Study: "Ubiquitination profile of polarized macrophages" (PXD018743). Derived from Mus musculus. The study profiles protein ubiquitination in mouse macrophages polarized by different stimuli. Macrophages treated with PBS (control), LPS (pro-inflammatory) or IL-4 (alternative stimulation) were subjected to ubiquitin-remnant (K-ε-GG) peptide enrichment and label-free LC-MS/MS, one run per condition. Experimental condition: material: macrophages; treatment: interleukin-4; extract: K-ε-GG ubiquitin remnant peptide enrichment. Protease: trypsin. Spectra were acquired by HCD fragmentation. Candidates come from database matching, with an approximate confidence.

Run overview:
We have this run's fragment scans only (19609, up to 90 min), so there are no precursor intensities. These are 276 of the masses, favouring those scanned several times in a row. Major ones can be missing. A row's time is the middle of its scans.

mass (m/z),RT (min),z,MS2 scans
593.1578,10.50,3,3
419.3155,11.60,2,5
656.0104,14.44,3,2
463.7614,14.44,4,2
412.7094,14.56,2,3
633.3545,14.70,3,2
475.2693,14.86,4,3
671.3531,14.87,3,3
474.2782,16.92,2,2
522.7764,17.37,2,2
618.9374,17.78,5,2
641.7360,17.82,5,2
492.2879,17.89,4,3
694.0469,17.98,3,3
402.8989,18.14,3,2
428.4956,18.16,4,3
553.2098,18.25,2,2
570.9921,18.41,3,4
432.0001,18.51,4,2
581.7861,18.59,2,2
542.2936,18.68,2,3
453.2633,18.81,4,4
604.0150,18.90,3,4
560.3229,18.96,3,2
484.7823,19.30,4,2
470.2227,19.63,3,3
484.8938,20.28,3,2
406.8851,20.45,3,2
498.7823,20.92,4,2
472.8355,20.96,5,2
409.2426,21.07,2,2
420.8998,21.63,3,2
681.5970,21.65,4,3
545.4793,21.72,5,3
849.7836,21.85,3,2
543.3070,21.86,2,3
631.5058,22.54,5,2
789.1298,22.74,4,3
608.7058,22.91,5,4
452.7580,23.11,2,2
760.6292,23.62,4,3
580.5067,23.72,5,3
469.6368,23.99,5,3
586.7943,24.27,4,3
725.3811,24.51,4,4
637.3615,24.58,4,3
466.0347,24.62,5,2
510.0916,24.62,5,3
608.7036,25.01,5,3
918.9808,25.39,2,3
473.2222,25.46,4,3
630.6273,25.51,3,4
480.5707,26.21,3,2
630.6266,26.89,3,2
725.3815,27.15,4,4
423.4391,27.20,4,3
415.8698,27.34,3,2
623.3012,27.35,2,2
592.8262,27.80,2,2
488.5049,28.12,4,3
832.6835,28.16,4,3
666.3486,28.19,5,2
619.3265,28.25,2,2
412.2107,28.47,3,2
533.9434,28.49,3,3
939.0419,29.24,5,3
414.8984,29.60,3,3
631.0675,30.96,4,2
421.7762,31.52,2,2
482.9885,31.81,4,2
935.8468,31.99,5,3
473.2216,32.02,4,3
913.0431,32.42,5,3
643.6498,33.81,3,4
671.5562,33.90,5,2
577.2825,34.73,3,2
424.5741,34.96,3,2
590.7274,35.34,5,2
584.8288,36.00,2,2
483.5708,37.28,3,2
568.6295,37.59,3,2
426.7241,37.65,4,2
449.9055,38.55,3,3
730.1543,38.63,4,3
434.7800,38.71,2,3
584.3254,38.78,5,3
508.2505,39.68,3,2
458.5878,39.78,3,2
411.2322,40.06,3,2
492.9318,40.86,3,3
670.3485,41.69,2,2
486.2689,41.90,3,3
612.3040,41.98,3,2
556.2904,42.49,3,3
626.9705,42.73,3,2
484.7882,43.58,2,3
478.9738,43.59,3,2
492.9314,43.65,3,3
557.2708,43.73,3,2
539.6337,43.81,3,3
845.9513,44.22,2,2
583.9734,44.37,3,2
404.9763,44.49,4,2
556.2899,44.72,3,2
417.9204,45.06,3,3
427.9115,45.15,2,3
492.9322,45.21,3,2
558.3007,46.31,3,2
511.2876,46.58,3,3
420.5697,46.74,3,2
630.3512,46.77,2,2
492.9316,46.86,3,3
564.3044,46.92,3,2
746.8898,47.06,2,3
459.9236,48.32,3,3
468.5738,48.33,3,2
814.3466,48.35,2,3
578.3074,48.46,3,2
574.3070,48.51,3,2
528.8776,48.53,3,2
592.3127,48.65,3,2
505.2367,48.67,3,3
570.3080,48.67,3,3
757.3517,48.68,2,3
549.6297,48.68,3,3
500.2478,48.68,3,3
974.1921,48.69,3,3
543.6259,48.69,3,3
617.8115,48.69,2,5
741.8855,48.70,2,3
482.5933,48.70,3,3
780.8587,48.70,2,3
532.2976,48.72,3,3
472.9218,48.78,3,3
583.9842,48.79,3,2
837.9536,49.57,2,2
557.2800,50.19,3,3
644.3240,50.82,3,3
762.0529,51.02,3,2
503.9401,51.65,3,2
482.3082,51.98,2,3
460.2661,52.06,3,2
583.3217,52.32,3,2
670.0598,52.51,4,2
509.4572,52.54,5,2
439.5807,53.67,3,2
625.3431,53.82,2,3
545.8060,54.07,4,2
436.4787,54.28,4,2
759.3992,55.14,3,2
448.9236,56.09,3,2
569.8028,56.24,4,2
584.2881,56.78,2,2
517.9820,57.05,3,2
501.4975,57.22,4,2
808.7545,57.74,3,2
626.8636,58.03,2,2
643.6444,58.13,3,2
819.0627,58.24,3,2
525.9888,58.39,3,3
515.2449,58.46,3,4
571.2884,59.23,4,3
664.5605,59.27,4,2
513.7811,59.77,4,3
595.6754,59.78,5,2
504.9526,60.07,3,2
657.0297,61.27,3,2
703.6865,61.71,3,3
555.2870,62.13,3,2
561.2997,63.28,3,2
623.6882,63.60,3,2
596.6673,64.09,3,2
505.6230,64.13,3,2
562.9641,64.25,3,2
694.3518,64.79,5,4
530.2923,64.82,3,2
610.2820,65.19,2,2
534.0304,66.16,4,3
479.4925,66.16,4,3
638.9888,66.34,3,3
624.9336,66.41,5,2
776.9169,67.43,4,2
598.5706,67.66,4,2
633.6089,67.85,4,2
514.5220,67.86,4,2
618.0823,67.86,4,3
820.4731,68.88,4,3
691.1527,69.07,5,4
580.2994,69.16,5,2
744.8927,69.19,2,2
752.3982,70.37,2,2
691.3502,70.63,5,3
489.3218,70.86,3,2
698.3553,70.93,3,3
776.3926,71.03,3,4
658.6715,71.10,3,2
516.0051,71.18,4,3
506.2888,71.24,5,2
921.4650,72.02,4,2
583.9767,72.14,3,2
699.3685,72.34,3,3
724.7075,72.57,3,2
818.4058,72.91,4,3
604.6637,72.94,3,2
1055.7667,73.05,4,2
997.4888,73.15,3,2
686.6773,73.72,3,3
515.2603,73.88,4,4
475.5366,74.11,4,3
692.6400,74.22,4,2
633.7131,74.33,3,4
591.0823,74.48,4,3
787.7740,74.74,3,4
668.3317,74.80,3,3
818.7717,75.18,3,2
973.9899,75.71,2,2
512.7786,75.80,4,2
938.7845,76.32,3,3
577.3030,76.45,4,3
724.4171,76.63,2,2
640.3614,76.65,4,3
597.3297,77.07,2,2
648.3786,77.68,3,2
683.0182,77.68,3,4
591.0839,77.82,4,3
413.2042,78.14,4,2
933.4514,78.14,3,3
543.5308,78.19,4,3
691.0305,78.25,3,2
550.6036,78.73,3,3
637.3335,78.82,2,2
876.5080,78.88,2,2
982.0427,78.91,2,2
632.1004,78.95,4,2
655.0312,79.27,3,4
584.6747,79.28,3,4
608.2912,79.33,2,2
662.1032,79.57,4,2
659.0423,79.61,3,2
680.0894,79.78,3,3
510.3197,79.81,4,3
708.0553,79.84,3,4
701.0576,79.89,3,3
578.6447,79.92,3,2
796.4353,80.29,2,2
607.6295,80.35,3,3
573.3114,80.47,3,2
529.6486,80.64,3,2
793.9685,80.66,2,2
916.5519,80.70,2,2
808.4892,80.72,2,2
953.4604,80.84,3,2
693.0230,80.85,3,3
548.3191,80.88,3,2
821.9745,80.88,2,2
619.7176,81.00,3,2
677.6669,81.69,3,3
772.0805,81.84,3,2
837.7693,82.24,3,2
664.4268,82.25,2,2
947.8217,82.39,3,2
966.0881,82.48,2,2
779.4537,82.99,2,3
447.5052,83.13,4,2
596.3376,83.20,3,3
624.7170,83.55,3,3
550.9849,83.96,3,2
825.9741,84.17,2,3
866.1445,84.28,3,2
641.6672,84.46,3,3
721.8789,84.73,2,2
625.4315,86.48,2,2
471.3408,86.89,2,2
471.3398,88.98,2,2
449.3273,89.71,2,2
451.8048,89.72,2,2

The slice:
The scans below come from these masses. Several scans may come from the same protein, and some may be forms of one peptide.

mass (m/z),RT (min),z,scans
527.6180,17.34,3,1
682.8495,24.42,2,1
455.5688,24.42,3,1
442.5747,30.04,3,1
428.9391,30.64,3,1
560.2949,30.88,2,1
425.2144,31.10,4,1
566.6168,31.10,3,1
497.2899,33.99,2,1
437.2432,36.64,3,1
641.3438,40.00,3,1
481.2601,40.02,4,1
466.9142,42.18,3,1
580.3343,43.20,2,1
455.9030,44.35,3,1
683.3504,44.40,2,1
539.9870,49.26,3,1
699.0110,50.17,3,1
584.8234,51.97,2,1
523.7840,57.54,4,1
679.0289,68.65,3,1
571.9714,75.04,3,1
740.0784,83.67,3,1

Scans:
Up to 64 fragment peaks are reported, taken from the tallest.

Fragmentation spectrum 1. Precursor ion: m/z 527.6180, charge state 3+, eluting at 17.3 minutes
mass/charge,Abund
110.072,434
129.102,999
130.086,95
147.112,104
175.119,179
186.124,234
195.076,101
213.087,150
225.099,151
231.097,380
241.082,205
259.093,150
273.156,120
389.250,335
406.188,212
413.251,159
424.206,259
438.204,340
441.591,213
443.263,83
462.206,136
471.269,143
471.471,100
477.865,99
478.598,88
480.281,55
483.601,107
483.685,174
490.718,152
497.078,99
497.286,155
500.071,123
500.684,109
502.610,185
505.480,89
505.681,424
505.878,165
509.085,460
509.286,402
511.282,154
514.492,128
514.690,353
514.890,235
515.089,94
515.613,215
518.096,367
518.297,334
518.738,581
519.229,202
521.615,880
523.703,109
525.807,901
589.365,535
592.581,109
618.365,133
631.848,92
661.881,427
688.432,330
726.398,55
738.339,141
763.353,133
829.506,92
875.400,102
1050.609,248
Fragment matches:
| m/z | ion |
|---|---|
| 147.11 | y1 |
| 389.25 | y2 |
| 589.37 | y4 |
| 688.43 | y5 |
| 413.25 | y6^2+ |
| 1050.61 | y9 |
| 525.81 | y9^2+ |
| 618.37 | y11^2+ |
| 661.88 | y12^2+ |
| 441.59 | y12^3+ |
| 726.40 | y13^2+ |
| 259.09 | b2 |
| 129.10 | y1-18 |
| 130.09 | y1-17 |
| 241.08 | b2-18 |
| 738.34 | b8-18 |
| 875.40 | b9-18 |
| 438.20 | b9-18^2+ |
| 231.10 | a2 |
| 521.62 | precursor-18^3+ |
| 273.16 | int(SGK) |
| 443.26 | int(TVK[GG]) |
| 110.07 | imm H |
Call: EESGKPGAHVTVK[GG]K
Confidence: secure, 99%

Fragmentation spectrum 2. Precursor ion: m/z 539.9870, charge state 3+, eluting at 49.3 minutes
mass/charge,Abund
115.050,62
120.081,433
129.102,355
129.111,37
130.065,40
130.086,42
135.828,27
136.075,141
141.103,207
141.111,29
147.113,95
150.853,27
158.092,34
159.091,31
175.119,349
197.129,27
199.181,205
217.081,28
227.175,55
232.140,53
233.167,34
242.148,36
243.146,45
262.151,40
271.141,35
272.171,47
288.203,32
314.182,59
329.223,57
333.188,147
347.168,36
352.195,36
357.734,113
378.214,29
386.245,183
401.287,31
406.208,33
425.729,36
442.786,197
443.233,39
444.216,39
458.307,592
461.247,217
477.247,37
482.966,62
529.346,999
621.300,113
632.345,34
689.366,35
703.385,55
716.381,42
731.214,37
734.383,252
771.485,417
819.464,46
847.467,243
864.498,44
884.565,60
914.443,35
Fragment matches:
| m/z | ion |
|---|---|
| 175.12 | y1 |
| 288.20 | y2 |
| 401.29 | y3 |
| 458.31 | y4 |
| 529.35 | y5 |
| 771.49 | y6 |
| 386.25 | y6^2+ |
| 884.57 | y7 |
| 442.79 | y7^2+ |
| 406.21 | b2 |
| 477.25 | b3 |
| 621.30 | b5 |
| 734.38 | b6 |
| 847.47 | b7 |
| 158.09 | y1-17 |
| 378.21 | a2 |
| 199.18 | int(LL-28) |
| 227.18 | int(LL) |
| 242.15 | int(AGL) |
| 314.18 | int(K[GG]A) |
| 136.08 | imm Y |
Call: K[GG]YASGLLK[GG]AGLIR
Confidence: favoured, 75%

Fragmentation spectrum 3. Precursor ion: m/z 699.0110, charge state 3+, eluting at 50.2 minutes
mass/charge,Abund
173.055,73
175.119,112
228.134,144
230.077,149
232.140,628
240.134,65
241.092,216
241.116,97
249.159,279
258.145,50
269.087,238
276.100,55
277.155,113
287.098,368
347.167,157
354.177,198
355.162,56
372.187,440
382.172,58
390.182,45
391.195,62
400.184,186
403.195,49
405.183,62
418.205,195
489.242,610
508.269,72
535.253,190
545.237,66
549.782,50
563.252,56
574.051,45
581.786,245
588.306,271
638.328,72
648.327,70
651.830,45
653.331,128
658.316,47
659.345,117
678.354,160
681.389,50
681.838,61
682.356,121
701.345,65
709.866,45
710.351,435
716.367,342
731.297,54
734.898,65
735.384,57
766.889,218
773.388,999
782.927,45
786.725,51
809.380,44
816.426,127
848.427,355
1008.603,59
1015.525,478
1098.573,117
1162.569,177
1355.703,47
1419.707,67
Fragment matches:
| m/z | ion |
|---|---|
| 175.12 | y1 |
| 232.14 | y2 |
| 347.17 | y3 |
| 418.21 | y4 |
| 489.24 | y5 |
| 588.31 | y6 |
| 659.35 | y7 |
| 716.37 | y8 |
| 773.39 | y9 |
| 1015.53 | y10 |
| 508.27 | y10^2+ |
| 1162.57 | y11 |
| 581.79 | y11^2+ |
| 638.33 | y12^2+ |
| 681.84 | y13^2+ |
| 1419.71 | y14 |
| 710.35 | y14^2+ |
| 766.89 | y15^2+ |
| 848.43 | y16^2+ |
| 173.06 | b2 |
| 230.08 | b3 |
| 287.10 | b4 |
| 400.18 | b5 |
| 563.25 | b6 |
| 549.78 | y11-64^2+ |
| 1355.70 | y14-64 |
| 678.35 | y14-64^2+ |
| 701.35 | y14-18^2+ |
| 734.90 | y15-64^2+ |
| 816.43 | y16-64^2+ |
| 269.09 | b4-18 |
| 382.17 | b5-18 |
| 545.24 | b6-18 |
| 658.32 | b7-18 |
| 372.19 | a5 |
| 535.25 | a6 |
| 228.13 | int(GGI) |
| 240.13 | int(IGS-18) |
| 249.16 | int(IY-28) |
| 258.15 | int(IGS) |
| 277.16 | int(IY) |
| 390.18 | int(M[Oxidation]K[GG]) |
| 391.20 | int(GGIY) |
Call: GDGGIYIGSIM[Oxidation]K[GG]GGAVAADGR
Confidence: secure, 99%

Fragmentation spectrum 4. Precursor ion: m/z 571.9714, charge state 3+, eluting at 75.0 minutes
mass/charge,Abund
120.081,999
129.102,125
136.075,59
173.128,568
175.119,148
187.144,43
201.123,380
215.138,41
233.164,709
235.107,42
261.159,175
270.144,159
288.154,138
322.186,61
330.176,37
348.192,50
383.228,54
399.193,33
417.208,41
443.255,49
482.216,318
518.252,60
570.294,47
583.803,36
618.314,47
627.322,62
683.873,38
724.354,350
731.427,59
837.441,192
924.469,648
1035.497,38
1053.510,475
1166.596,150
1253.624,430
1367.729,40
Fragment matches:
| m/z | ion |
|---|---|
| 175.12 | y1 |
| 322.19 | y2 |
| 482.22 | y3 |
| 724.35 | y4 |
| 837.44 | y5 |
| 924.47 | y6 |
| 1053.51 | y7 |
| 1166.60 | y8 |
| 583.80 | y8^2+ |
| 1253.62 | y9 |
| 627.32 | y9^2+ |
| 261.16 | b2 |
| 348.19 | b3 |
| 1035.50 | y7-18 |
| 518.25 | y7-18^2+ |
| 618.31 | y9-18^2+ |
| 330.18 | b3-18 |
| 233.16 | a2 |
| 173.13 | int(SL-28) |
| 201.12 | int(SL) |
| 235.11 | int(FS) |
| 270.14 | int(SLS-18) |
| 288.15 | int(SLS) |
| 120.08 | imm F |
Call: IFSLSLESLK[GG]C[Carbamidomethyl]FR
Confidence: secure, 99%

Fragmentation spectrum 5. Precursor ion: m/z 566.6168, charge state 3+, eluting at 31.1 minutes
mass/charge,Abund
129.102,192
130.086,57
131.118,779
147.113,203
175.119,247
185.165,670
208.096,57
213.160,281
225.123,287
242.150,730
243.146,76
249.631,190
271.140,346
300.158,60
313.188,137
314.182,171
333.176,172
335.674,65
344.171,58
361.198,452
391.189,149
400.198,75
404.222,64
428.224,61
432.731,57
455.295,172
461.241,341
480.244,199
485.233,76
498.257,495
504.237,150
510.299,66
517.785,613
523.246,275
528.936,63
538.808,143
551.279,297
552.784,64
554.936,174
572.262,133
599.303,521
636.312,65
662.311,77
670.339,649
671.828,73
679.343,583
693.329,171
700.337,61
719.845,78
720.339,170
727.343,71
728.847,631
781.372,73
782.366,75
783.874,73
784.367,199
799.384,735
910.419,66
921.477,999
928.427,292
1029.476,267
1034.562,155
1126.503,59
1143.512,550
Fragment matches:
| m/z | ion |
|---|---|
| 175.12 | y1 |
| 361.20 | y2 |
| 498.26 | y3 |
| 249.63 | y3^2+ |
| 599.30 | y4 |
| 300.16 | y4^2+ |
| 670.34 | y5 |
| 335.67 | y5^2+ |
| 799.38 | y6 |
| 400.20 | y6^2+ |
| 928.43 | y7 |
| 1029.48 | y8 |
| 1143.51 | y9 |
| 572.26 | y9^2+ |
| 693.33 | y10^2+ |
| 728.85 | y11^2+ |
| 242.15 | b2 |
| 313.19 | b3 |
| 344.17 | y2-17 |
| 480.24 | y3-18 |
| 781.37 | y6-18 |
| 782.37 | y6-17 |
| 391.19 | y6-18^2+ |
| 910.42 | y7-18 |
| 1126.50 | y9-17 |
| 719.85 | y11-18^2+ |
| 720.34 | y11-17^2+ |
| 783.87 | y12-18^2+ |
| 784.37 | y12-17^2+ |
| 225.12 | b2-17 |
| 314.18 | int(AK[GG]) |
| 428.22 | int(AK[GG]N) |
Call: LQAK[GG]NTEEATHWR
Confidence: secure, 99%

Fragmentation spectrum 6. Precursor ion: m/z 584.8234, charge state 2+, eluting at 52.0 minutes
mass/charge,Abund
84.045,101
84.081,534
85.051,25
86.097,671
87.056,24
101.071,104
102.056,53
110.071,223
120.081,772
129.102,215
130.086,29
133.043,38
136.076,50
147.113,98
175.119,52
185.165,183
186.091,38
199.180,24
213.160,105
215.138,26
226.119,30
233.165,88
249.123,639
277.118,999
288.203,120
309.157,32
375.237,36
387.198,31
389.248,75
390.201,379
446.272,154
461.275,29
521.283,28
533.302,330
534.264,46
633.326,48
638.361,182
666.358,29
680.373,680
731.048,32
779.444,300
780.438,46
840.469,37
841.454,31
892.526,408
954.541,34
Fragment matches:
| m/z | ion |
|---|---|
| 147.11 | y1 |
| 389.25 | y2 |
| 446.27 | y3 |
| 533.30 | y4 |
| 680.37 | y5 |
| 779.44 | y6 |
| 892.53 | y7 |
| 277.12 | b2 |
| 390.20 | b3 |
| 129.10 | y1-18 |
| 130.09 | y1-17 |
| 249.12 | a2 |
| 185.17 | int(LV-28) |
| 213.16 | int(LV) |
| 387.20 | int(SGK[GG]) |
| 534.26 | int(FSGK[GG]) |
| 84.05 | imm E-18 |
| 84.08 | imm K-17 |
| 86.10 | imm L/I |
| 102.06 | imm E |
| 120.08 | imm F |
Call: FELVFSGK[GG]K
Confidence: secure, 99%

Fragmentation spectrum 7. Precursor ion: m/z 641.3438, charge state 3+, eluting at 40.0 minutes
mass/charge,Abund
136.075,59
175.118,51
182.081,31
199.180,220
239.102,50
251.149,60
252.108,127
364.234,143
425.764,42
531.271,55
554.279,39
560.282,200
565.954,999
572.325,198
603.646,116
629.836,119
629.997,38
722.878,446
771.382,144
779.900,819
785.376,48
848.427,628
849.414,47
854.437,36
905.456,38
Fragment matches:
| m/z | ion |
|---|---|
| 175.12 | y1 |
| 531.27 | y4 |
| 572.33 | y8^2+ |
| 629.84 | y9^2+ |
| 722.88 | y10^2+ |
| 779.90 | y11^2+ |
| 848.43 | y12^2+ |
| 565.95 | y12^3+ |
| 603.65 | y13^3+ |
| 364.23 | b3 |
| 771.38 | y11-17^2+ |
| 199.18 | a2 |
| 251.15 | int(IH) |
| 252.11 | int(HN) |
Call: IIHNWDLTK[GG]RPVC[Carbamidomethyl]R
Confidence: secure, 99%

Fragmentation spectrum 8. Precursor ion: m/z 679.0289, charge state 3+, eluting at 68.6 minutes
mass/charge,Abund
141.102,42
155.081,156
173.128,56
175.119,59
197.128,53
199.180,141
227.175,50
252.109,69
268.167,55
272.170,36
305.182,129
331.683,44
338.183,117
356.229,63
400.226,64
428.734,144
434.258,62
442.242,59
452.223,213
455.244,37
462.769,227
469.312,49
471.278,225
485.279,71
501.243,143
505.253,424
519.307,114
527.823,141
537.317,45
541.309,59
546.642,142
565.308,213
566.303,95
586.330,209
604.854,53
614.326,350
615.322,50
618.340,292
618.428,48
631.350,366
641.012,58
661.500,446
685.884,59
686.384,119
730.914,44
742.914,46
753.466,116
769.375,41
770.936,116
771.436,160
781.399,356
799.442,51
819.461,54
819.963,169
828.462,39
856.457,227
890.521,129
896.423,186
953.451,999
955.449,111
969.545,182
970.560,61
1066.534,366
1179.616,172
Fragment matches:
| m/z | ion |
|---|---|
| 175.12 | y1 |
| 505.25 | y4 |
| 618.34 | y5 |
| 781.40 | y6 |
| 896.42 | y7 |
| 953.45 | y8 |
| 1066.53 | y9 |
| 1179.62 | y10 |
| 501.24 | b4 |
| 614.33 | b5 |
| 856.46 | b6 |
| 428.73 | b6^2+ |
| 969.55 | b7 |
| 485.28 | b7^2+ |
| 586.33 | a5 |
| 828.46 | a6 |
| 199.18 | int(LL-28) |
| 227.18 | int(LL) |
| 356.23 | int(LK[GG]) |
| 469.31 | int(LK[GG]L) |
Call: SREQLK[GG]LLGDYLGLC[Carbamidomethyl]R
Confidence: secure, 99%
Looks chimeric with: TVHNIPVTSNKDDDESPGLYGFLHVIVHSAK [z=5] - y3 305.18, b3 338.18, y4 442.24, b4 452.22, y5 541.31, b5 565.31, y8 890.52

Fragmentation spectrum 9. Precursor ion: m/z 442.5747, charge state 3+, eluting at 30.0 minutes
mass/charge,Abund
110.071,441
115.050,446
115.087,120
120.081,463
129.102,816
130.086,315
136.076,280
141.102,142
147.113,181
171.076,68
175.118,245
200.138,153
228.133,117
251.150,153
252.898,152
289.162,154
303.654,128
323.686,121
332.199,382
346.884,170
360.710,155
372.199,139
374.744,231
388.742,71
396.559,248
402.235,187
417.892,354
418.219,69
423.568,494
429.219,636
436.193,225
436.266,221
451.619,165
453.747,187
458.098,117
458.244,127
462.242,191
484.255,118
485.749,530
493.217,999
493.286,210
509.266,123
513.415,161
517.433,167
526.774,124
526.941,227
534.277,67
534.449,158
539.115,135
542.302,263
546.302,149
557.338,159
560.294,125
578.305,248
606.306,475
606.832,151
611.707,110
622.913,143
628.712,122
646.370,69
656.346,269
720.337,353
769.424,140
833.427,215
Fragment matches:
| m/z | ion |
|---|---|
| 175.12 | y1 |
| 289.16 | y2 |
| 436.19 | y3 |
| 493.22 | y4 |
| 606.31 | y5 |
| 303.65 | y5^2+ |
| 720.34 | y6 |
| 833.43 | y7 |
| 485.75 | y8^2+ |
| 493.29 | b3 |
| 360.71 | b5^2+ |
| 372.20 | y3-64 |
| 429.22 | y4-64 |
| 542.30 | y5-64 |
| 656.35 | y6-64 |
| 769.42 | y7-64 |
| 453.75 | y8-64^2+ |
| 110.07 | imm H |
Call: LK[GG]HLNLGM[Oxidation]NR
Confidence: secure, 99%

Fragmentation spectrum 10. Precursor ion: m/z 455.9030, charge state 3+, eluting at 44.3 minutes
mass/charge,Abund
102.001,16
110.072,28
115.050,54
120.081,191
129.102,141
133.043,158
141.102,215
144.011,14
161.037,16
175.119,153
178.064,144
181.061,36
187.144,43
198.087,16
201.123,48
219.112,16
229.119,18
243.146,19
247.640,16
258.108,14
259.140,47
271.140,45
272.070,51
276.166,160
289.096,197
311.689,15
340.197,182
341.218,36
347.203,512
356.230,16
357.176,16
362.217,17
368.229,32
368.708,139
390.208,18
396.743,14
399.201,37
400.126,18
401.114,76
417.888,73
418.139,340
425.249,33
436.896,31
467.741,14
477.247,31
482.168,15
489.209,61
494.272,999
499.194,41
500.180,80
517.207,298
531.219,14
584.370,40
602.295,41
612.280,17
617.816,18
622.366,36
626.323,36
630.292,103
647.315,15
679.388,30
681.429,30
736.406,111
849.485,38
Fragment matches:
| m/z | ion |
|---|---|
| 175.12 | y1 |
| 276.17 | y2 |
| 347.20 | y3 |
| 494.27 | y4 |
| 247.64 | y4^2+ |
| 736.41 | y5 |
| 368.71 | y5^2+ |
| 425.25 | y6^2+ |
| 289.10 | b2 |
| 418.14 | b3 |
| 517.21 | b4 |
| 630.29 | b5 |
| 259.14 | y2-17 |
| 477.25 | y4-17 |
| 272.07 | b2-17 |
| 400.13 | b3-18 |
| 401.11 | b3-17 |
| 499.19 | b4-18 |
| 500.18 | b4-17 |
| 612.28 | b5-18 |
| 133.04 | a1 |
| 489.21 | a4 |
| 602.30 | a5 |
| 201.12 | int(EV-28) |
| 219.11 | int(FA) |
| 229.12 | int(EV) |
| 258.11 | int(QE) |
| 356.23 | int(LK[GG]) |
| 357.18 | int(QEV) |
| 120.08 | imm F |
Call: C[Carbamidomethyl]QEVLK[GG]FATR
Confidence: secure, 99%

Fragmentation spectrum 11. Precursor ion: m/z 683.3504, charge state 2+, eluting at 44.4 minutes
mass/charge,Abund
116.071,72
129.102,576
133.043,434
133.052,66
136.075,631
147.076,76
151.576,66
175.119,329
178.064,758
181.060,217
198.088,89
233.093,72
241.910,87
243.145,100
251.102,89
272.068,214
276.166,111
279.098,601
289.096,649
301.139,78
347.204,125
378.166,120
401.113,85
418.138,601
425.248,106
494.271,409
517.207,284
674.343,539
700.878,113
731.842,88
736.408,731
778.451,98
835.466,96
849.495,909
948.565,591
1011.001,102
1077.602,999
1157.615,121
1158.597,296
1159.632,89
Same neutral mass as scan 10, in a different charge state and at about the same time. Recurring here: that scan's b3, b4, y1, y2, y3, y4, y5 and y6^2+.
Fragment matches:
| m/z | ion |
|---|---|
| 175.12 | y1 |
| 276.17 | y2 |
| 347.20 | y3 |
| 494.27 | y4 |
| 736.41 | y5 |
| 849.50 | y6 |
| 425.25 | y6^2+ |
| 948.57 | y7 |
| 1077.60 | y8 |
| 289.10 | b2 |
| 418.14 | b3 |
| 517.21 | b4 |
| 272.07 | b2-17 |
| 401.11 | b3-17 |
| 133.04 | a1 |
| 674.34 | precursor-18^2+ |
Call: C[Carbamidomethyl]QEVLK[GG]FATR
Confidence: secure, 99%

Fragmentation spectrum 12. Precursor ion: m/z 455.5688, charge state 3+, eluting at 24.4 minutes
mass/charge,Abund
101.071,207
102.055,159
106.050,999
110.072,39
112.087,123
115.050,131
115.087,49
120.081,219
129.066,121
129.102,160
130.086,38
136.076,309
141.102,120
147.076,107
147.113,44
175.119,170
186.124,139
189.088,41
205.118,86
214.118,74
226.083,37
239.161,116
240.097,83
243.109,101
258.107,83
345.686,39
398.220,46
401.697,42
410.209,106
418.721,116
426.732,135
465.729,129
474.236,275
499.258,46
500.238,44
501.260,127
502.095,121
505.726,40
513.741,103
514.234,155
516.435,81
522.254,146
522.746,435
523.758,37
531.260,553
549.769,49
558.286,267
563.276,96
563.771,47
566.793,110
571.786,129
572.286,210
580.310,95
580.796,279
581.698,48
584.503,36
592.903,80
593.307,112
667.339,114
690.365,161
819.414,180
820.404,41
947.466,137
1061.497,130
Fragment matches:
| m/z | ion |
|---|---|
| 106.05 | y1 |
| 205.12 | y2 |
| 690.37 | b4 |
| 345.69 | b4^2+ |
| 819.41 | b5 |
| 410.21 | b5^2+ |
| 947.47 | b6 |
| 474.24 | b6^2+ |
| 1061.50 | b7 |
| 531.26 | b7^2+ |
| 580.80 | b8^2+ |
| 401.70 | b5-17^2+ |
| 465.73 | b6-17^2+ |
| 522.25 | b7-18^2+ |
| 522.75 | b7-17^2+ |
| 571.79 | b8-18^2+ |
| 572.29 | b8-17^2+ |
| 186.12 | int(NV-28) |
| 214.12 | int(NV) |
| 240.10 | int(QE-18) |
| 243.11 | int(QN) |
| 258.11 | int(QE) |
| 101.07 | imm Q |
| 102.06 | imm E |
| 112.09 | imm R-17 |
| 136.08 | imm Y |
Call: RK[GG]YQEQNVVS
Confidence: secure, 99%

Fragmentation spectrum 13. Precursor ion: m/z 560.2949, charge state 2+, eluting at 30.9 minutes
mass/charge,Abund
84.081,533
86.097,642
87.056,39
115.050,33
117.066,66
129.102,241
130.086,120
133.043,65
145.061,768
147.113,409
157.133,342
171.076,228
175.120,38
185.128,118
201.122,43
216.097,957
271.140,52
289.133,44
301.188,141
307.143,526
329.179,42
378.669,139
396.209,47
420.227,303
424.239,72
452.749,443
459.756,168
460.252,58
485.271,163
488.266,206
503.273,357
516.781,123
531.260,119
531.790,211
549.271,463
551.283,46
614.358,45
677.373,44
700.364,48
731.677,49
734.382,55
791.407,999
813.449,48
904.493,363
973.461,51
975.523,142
Fragment matches:
| m/z | ion |
|---|---|
| 147.11 | y1 |
| 307.14 | y2 |
| 420.23 | y3 |
| 549.27 | y4 |
| 791.41 | y5 |
| 396.21 | y5^2+ |
| 904.49 | y6 |
| 452.75 | y6^2+ |
| 975.52 | y7 |
| 488.27 | y7^2+ |
| 516.78 | y8^2+ |
| 145.06 | b2 |
| 216.10 | b3 |
| 329.18 | b4 |
| 700.36 | b6 |
| 813.45 | b7 |
| 973.46 | b8 |
| 129.10 | y1-18 |
| 130.09 | y1-17 |
| 289.13 | y2-18 |
| 531.26 | y4-18 |
| 117.07 | a2 |
| 301.19 | a4 |
| 551.28 | precursor-18^2+ |
| 157.13 | int(AL-28) |
| 185.13 | int(AL) |
| 485.27 | int(LK[GG]E) |
| 84.08 | imm K-17 |
| 86.10 | imm L/I |
| 133.04 | imm C(cam) |
Call: SGALK[GG]ELC[Carbamidomethyl]K
Confidence: secure, 99%

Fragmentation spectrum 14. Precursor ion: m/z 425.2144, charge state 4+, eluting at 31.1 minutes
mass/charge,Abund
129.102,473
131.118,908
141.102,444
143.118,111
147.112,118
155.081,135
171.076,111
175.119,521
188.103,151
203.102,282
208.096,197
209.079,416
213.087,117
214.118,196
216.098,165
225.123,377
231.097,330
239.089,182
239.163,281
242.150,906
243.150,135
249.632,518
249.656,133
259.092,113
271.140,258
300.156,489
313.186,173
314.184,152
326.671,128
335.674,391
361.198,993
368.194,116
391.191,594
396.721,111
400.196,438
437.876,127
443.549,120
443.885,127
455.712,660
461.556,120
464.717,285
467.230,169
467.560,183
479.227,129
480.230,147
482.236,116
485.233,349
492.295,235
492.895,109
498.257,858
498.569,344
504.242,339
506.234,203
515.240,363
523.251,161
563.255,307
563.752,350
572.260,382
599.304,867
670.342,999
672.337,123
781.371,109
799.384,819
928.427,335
The same neutral mass as scan 5, at another charge and at about the same time. Recurring here: scan 5's y4, y4^2+, y5, y5^2+, y6, y6^2+, y7 and y9^2+.
Fragment matches:
| m/z | ion |
|---|---|
| 175.12 | y1 |
| 361.20 | y2 |
| 498.26 | y3 |
| 249.63 | y3^2+ |
| 599.30 | y4 |
| 300.16 | y4^2+ |
| 670.34 | y5 |
| 335.67 | y5^2+ |
| 799.38 | y6 |
| 400.20 | y6^2+ |
| 928.43 | y7 |
| 464.72 | y7^2+ |
| 515.24 | y8^2+ |
| 572.26 | y9^2+ |
| 242.15 | b2 |
| 313.19 | b3 |
| 781.37 | y6-18 |
| 391.19 | y6-18^2+ |
| 455.71 | y7-18^2+ |
| 563.26 | y9-18^2+ |
| 563.75 | y9-17^2+ |
| 225.12 | b2-17 |
| 326.67 | b5-17^2+ |
| 188.10 | int(NT-28) |
| 203.10 | int(TE-28) |
| 213.09 | int(TE-18) |
| 216.10 | int(NT) |
| 231.10 | int(TE) |
| 259.09 | int(EE) |
| 314.18 | int(AK[GG]) |
Call: LQAK[GG]NTEEATHWR
Confidence: secure, 99%

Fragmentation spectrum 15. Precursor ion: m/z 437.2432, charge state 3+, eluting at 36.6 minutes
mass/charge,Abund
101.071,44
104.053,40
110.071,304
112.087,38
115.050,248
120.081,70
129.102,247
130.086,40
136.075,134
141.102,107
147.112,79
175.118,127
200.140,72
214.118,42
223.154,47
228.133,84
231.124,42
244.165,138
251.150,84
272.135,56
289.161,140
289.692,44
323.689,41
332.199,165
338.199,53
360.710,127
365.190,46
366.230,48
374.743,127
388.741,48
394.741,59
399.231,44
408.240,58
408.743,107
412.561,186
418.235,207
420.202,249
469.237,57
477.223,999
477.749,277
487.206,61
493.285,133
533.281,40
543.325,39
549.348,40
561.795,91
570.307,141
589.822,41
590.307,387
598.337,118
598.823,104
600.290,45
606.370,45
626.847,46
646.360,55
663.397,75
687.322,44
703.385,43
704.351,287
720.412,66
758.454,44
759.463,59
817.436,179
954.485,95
Relative to scan 9, the neutral mass is about 15.99 Da lighter. Shared peaks include scan 9's b3, b5^2+, y1 and y2. Moved by the same mass: scan 9's y3 to 420.20, y4 to 477.22, y5 to 590.31, y6 to 704.35, y7 to 817.44.
Fragment matches:
| m/z | ion |
|---|---|
| 175.12 | y1 |
| 289.16 | y2 |
| 420.20 | y3 |
| 477.22 | y4 |
| 590.31 | y5 |
| 704.35 | y6 |
| 817.44 | y7 |
| 954.49 | y8 |
| 477.75 | y8^2+ |
| 598.82 | y9^2+ |
| 493.29 | b3 |
| 606.37 | b4 |
| 720.41 | b5 |
| 360.71 | b5^2+ |
| 272.14 | y2-17 |
| 687.32 | y6-17 |
| 469.24 | y8-17^2+ |
| 703.39 | b5-17 |
| 408.74 | b6-17^2+ |
| 200.14 | int(LN-28) |
| 223.15 | int(HL-28) |
| 228.13 | int(LN) |
| 251.15 | int(HL) |
| 365.19 | int(HLN) |
| 104.05 | imm M |
| 110.07 | imm H |
| 112.09 | imm R-17 |
Call: LK[GG]HLNLGMNR
Confidence: secure, 99%

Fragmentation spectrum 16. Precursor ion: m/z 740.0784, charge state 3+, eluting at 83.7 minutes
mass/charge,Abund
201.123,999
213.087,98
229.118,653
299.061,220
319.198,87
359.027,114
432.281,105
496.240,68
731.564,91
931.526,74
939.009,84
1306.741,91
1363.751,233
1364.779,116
Fragment matches:
| m/z | ion |
|---|---|
| 319.20 | y3 |
| 432.28 | y4 |
| 1306.74 | y11 |
| 939.01 | y17^2+ |
| 229.12 | b2 |
| 201.12 | a2 |
| 213.09 | int(PD) |
Call: DILPDTSLGGPAFFK[GG]IITAK
Confidence: probable, 85%

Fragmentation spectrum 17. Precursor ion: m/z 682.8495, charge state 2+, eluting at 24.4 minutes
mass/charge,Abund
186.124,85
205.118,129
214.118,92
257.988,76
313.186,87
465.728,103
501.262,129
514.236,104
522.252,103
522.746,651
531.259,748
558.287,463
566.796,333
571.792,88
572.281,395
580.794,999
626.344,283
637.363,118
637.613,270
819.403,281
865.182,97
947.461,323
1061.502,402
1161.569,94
The same neutral mass as scan 12, in a different charge state and at about the same time. The peaks in common include scan 12's b5, b6, b7, b7^2+, b8^2+ and y2.
Fragment matches:
| m/z | ion |
|---|---|
| 205.12 | y2 |
| 819.40 | b5 |
| 947.46 | b6 |
| 1061.50 | b7 |
| 531.26 | b7^2+ |
| 580.79 | b8^2+ |
| 465.73 | b6-17^2+ |
| 522.25 | b7-18^2+ |
| 522.75 | b7-17^2+ |
| 571.79 | b8-18^2+ |
| 572.28 | b8-17^2+ |
| 186.12 | int(NV-28) |
| 214.12 | int(NV) |
| 313.19 | int(NVV) |
Call: RK[GG]YQEQNVVS
Confidence: probable, 90%

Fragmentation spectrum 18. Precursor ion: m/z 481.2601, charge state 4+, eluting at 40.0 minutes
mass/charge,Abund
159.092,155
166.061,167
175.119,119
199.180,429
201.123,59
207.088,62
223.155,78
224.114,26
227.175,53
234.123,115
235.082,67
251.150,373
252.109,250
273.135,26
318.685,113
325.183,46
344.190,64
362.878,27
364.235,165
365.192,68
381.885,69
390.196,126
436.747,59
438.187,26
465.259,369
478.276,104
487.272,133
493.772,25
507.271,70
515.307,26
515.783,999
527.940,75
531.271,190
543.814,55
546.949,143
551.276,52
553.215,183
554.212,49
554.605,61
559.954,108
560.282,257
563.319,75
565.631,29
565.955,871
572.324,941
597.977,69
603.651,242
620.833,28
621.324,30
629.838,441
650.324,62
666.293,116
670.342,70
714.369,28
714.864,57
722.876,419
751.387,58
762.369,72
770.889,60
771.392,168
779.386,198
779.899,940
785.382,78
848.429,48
Same neutral mass as scan 7, at another charge and at about the same time. Recurring here: that scan's y4, y8^2+, y9^2+, y10^2+, y11^2+, y12^2+, y12^3+ and y13^3+.
Fragment matches:
| m/z | ion |
|---|---|
| 175.12 | y1 |
| 531.27 | y4 |
| 344.19 | y5^2+ |
| 465.26 | y6^2+ |
| 515.78 | y7^2+ |
| 572.32 | y8^2+ |
| 381.89 | y8^3+ |
| 629.84 | y9^2+ |
| 722.88 | y10^2+ |
| 779.90 | y11^2+ |
| 848.43 | y12^2+ |
| 565.96 | y12^3+ |
| 603.65 | y13^3+ |
| 227.18 | b2 |
| 364.24 | b3 |
| 478.28 | b4 |
| 779.39 | b6 |
| 390.20 | b6^2+ |
| 670.34 | y5-17 |
| 507.27 | y7-17^2+ |
| 563.32 | y8-18^2+ |
| 620.83 | y9-18^2+ |
| 621.32 | y9-17^2+ |
| 714.37 | y10-17^2+ |
| 770.89 | y11-18^2+ |
| 771.39 | y11-17^2+ |
| 199.18 | a2 |
| 751.39 | a6 |
| 223.16 | int(IH-28) |
| 224.11 | int(HN-28) |
| 251.15 | int(IH) |
| 252.11 | int(HN) |
| 365.19 | int(IHN) |
| 438.19 | int(HNW) |
| 551.28 | int(IHNW) |
| 553.22 | int(HNWD) |
| 159.09 | imm W |
Call: IIHNWDLTK[GG]RPVC[Carbamidomethyl]R
Confidence: secure, 99%

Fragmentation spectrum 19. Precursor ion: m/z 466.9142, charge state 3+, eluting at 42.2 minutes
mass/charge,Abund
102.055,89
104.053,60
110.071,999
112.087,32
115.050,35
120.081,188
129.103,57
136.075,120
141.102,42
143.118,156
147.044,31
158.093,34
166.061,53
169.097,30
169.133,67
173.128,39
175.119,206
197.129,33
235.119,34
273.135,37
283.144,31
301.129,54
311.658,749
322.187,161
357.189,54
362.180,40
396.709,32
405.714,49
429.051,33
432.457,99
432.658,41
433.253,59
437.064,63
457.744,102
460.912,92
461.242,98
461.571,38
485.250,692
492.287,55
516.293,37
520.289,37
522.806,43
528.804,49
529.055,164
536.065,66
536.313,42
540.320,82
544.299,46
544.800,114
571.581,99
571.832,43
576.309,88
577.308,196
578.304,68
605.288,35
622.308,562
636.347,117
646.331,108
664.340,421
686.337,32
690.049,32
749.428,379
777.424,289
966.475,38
Fragment matches:
| m/z | ion |
|---|---|
| 175.12 | y1 |
| 622.31 | y5 |
| 311.66 | y5^2+ |
| 396.71 | y7^2+ |
| 664.34 | b5 |
| 777.42 | b6 |
| 158.09 | y1-17 |
| 646.33 | b5-18 |
| 460.91 | precursor-18^3+ |
| 461.24 | precursor-17^3+ |
| 112.09 | imm R-17 |
Call: [Gln->pyro-Glu]-QPK[GG]RGLC[Carbamidomethyl]SSLR
Confidence: uncertain, 50%

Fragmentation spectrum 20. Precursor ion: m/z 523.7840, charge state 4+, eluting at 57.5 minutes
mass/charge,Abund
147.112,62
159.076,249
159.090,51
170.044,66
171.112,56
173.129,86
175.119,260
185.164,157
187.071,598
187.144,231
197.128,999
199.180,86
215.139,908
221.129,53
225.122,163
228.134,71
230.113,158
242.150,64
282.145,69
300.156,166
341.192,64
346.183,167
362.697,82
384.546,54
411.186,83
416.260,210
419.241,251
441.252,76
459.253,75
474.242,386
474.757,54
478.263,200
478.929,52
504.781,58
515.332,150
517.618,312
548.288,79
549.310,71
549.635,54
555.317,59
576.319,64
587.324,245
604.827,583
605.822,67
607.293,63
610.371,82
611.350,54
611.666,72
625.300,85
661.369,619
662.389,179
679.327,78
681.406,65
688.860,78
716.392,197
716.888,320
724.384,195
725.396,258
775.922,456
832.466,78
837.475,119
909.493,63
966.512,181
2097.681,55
Fragment matches:
| m/z | ion |
|---|---|
| 175.12 | y1 |
| 346.18 | y3 |
| 474.24 | y4 |
| 587.32 | y5 |
| 724.38 | y6 |
| 362.70 | y6^2+ |
| 837.48 | y7 |
| 419.24 | y7^2+ |
| 966.51 | y8 |
| 604.83 | y9^2+ |
| 661.37 | y10^2+ |
| 441.25 | y10^3+ |
| 725.40 | y11^2+ |
| 775.92 | y12^2+ |
| 517.62 | y12^3+ |
| 832.47 | y13^2+ |
| 555.32 | y13^3+ |
| 300.16 | b3 |
| 474.76 | y8-18^2+ |
| 716.39 | y11-18^2+ |
| 716.89 | y11-17^2+ |
| 225.12 | b2-18 |
| 282.15 | b3-18 |
| 411.19 | b4-18 |
| 215.14 | a2 |
| 159.08 | int(GE-28) |
| 171.11 | int(IG) |
| 187.07 | int(GE) |
| 230.11 | int(TQ) |
| 242.15 | int(QL) |
Call: EIGELTQLK[GG]ELHIQGNR
Confidence: secure, 99%

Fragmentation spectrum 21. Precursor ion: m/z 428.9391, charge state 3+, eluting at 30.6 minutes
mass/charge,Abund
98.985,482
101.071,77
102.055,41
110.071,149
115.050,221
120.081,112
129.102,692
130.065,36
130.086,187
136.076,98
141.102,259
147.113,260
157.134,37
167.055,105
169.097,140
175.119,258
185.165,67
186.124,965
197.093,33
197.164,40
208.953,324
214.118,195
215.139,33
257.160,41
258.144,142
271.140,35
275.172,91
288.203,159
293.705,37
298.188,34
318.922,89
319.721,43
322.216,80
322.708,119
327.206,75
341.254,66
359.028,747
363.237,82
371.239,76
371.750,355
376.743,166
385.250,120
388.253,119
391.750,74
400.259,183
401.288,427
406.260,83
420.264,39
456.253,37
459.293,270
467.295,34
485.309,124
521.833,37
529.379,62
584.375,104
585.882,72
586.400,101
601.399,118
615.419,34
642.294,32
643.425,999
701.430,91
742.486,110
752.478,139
Fragment matches:
| m/z | ion |
|---|---|
| 147.11 | y1 |
| 275.17 | y2 |
| 388.25 | y3 |
| 459.29 | y4 |
| 701.43 | y5 |
| 341.25 | b3 |
| 485.31 | b5 |
| 584.38 | b6 |
| 129.10 | y1-18 |
| 130.09 | y1-17 |
| 257.16 | y2-18 |
| 258.14 | y2-17 |
| 467.30 | b5-18 |
| 101.07 | imm Q |
Call: KLVGSVK[GG]ALQK
Confidence: probable, 90%

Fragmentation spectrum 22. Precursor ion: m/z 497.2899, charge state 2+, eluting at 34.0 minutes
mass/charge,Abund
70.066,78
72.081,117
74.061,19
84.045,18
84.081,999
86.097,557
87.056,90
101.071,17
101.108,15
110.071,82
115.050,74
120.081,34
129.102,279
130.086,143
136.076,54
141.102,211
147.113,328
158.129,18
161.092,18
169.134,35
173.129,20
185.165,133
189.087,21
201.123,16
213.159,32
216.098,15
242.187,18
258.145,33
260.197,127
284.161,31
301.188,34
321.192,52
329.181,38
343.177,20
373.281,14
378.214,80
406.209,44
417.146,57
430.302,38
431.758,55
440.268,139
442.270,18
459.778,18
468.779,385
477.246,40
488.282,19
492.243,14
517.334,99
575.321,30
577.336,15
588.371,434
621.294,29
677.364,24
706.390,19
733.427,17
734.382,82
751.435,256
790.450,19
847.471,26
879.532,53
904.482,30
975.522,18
Fragment matches:
| m/z | ion |
|---|---|
| 147.11 | y1 |
| 260.20 | y2 |
| 373.28 | y3 |
| 430.30 | y4 |
| 517.33 | y5 |
| 588.37 | y6 |
| 751.44 | y7 |
| 406.21 | b2 |
| 477.25 | b3 |
| 621.29 | b5 |
| 734.38 | b6 |
| 847.47 | b7 |
| 129.10 | y1-18 |
| 130.09 | y1-17 |
| 242.19 | y2-18 |
| 733.43 | y7-18 |
| 378.21 | a2 |
| 706.39 | a6 |
| 488.28 | precursor-18^2+ |
| 216.10 | int(ASG) |
| 258.15 | int(SGL) |
| 329.18 | int(ASGL) |
| 84.08 | imm K-17 |
| 86.10 | imm L/I |
| 101.11 | imm K |
| 136.08 | imm Y |
Call: K[GG]YASGLLK
Confidence: secure, 99%

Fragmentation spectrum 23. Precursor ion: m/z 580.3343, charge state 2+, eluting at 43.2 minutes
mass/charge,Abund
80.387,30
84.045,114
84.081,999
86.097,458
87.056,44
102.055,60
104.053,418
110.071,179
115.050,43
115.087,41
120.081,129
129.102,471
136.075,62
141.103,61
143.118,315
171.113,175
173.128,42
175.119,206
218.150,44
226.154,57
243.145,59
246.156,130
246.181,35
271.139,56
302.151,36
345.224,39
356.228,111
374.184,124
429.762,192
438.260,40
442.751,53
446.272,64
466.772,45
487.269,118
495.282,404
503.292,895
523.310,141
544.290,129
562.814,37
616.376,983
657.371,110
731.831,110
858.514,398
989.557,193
Fragment matches:
| m/z | ion |
|---|---|
| 175.12 | y1 |
| 246.16 | y2 |
| 345.22 | y3 |
| 446.27 | y4 |
| 503.29 | y5 |
| 616.38 | y6 |
| 858.51 | y7 |
| 429.76 | y7^2+ |
| 989.56 | y8 |
| 495.28 | y8^2+ |
| 171.11 | b2 |
| 302.15 | b3 |
| 544.29 | b4 |
| 657.37 | b5 |
| 243.15 | y5-18^2+ |
| 143.12 | a2 |
| 356.23 | int(K[GG]L) |
| 374.18 | int(MK[GG]) |
| 487.27 | int(LMK[GG]) |
| 86.10 | imm L/I |
| 104.05 | imm M |
Call: GLMK[GG]LGTVAR
Confidence: secure, 99%

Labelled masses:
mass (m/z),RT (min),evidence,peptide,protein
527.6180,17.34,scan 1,EESGKPGAHVTVK[GG]K,Hnrnpa2b1
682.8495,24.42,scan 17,RK[GG]YQEQNVVS,Plekhm1
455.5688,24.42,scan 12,RK[GG]YQEQNVVS,Plekhm1
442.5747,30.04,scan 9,LK[GG]HLNLGM[Oxidation]NR,Rsu1
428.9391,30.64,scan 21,KLVGSVK[GG]ALQK,Plekhm1
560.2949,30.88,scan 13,SGALK[GG]ELC[Carbamidomethyl]K,Plekhm1
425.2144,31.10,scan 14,LQAK[GG]NTEEATHWR,Plekhm1
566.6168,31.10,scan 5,LQAK[GG]NTEEATHWR,Plekhm1
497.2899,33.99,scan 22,K[GG]YASGLLK,Dvl2
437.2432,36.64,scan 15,LK[GG]HLNLGMNR,Rsu1
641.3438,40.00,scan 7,IIHNWDLTK[GG]RPVC[Carbamidomethyl]R,Plekhm1
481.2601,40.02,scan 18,IIHNWDLTK[GG]RPVC[Carbamidomethyl]R,Plekhm1
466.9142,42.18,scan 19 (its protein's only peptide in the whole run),[Gln->pyro-Glu]-QPK[GG]RGLC[Carbamidomethyl]SSLR (uncertain),"Fbxl21, if the peptide is right (rests on one peptide)"
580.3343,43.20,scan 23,GLMK[GG]LGTVAR,Plekhm1
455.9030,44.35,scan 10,C[Carbamidomethyl]QEVLK[GG]FATR,Plekhm1
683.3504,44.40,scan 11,C[Carbamidomethyl]QEVLK[GG]FATR,Plekhm1
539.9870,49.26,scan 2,K[GG]YASGLLK[GG]AGLIR (uncertain),"Dvl2, if the peptide is right"
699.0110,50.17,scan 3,GDGGIYIGSIM[Oxidation]K[GG]GGAVAADGR,Dvl2 (or a close relative)
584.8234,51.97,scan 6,FELVFSGK[GG]K,Plekhm1
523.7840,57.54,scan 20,EIGELTQLK[GG]ELHIQGNR,Rsu1
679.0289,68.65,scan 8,SREQLK[GG]LLGDYLGLC[Carbamidomethyl]R,Plekhm1
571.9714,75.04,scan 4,IFSLSLESLK[GG]C[Carbamidomethyl]FR,Plekhm1
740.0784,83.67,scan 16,DILPDTSLGGPAFFK[GG]IITAK,Plekhm1

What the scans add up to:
- Scans 3 and 22: 2 peptides of Segment polarity protein dishevelled homolog DVL-2 (Dvl2, Q60838). These scans cover residues 290-310 and 477-484 of its 736 residues. 1 of the peptides could also come from a close relative. Scan 2 may belong here too.
- Scans 4, 5, 6, 7, 8, 10, 11, 12, 13, 14, 16, 17, 18, 21 and 23: 11 peptides of Pleckstrin homology domain-containing family M member 1 (Plekhm1, Q7TSI1). These scans cover residues 20-30, 551-560, 611-619, 720-732, 751-770, 775-787, 815-824, 889-902, 939-963 and 1065-1074 of its 1074 residues.
- Scans 9, 15 and 20: 2 peptides of Ras suppressor protein 1 (Rsu1, Q01730). These scans cover residues 88-97 and 175-191 of its 277 residues.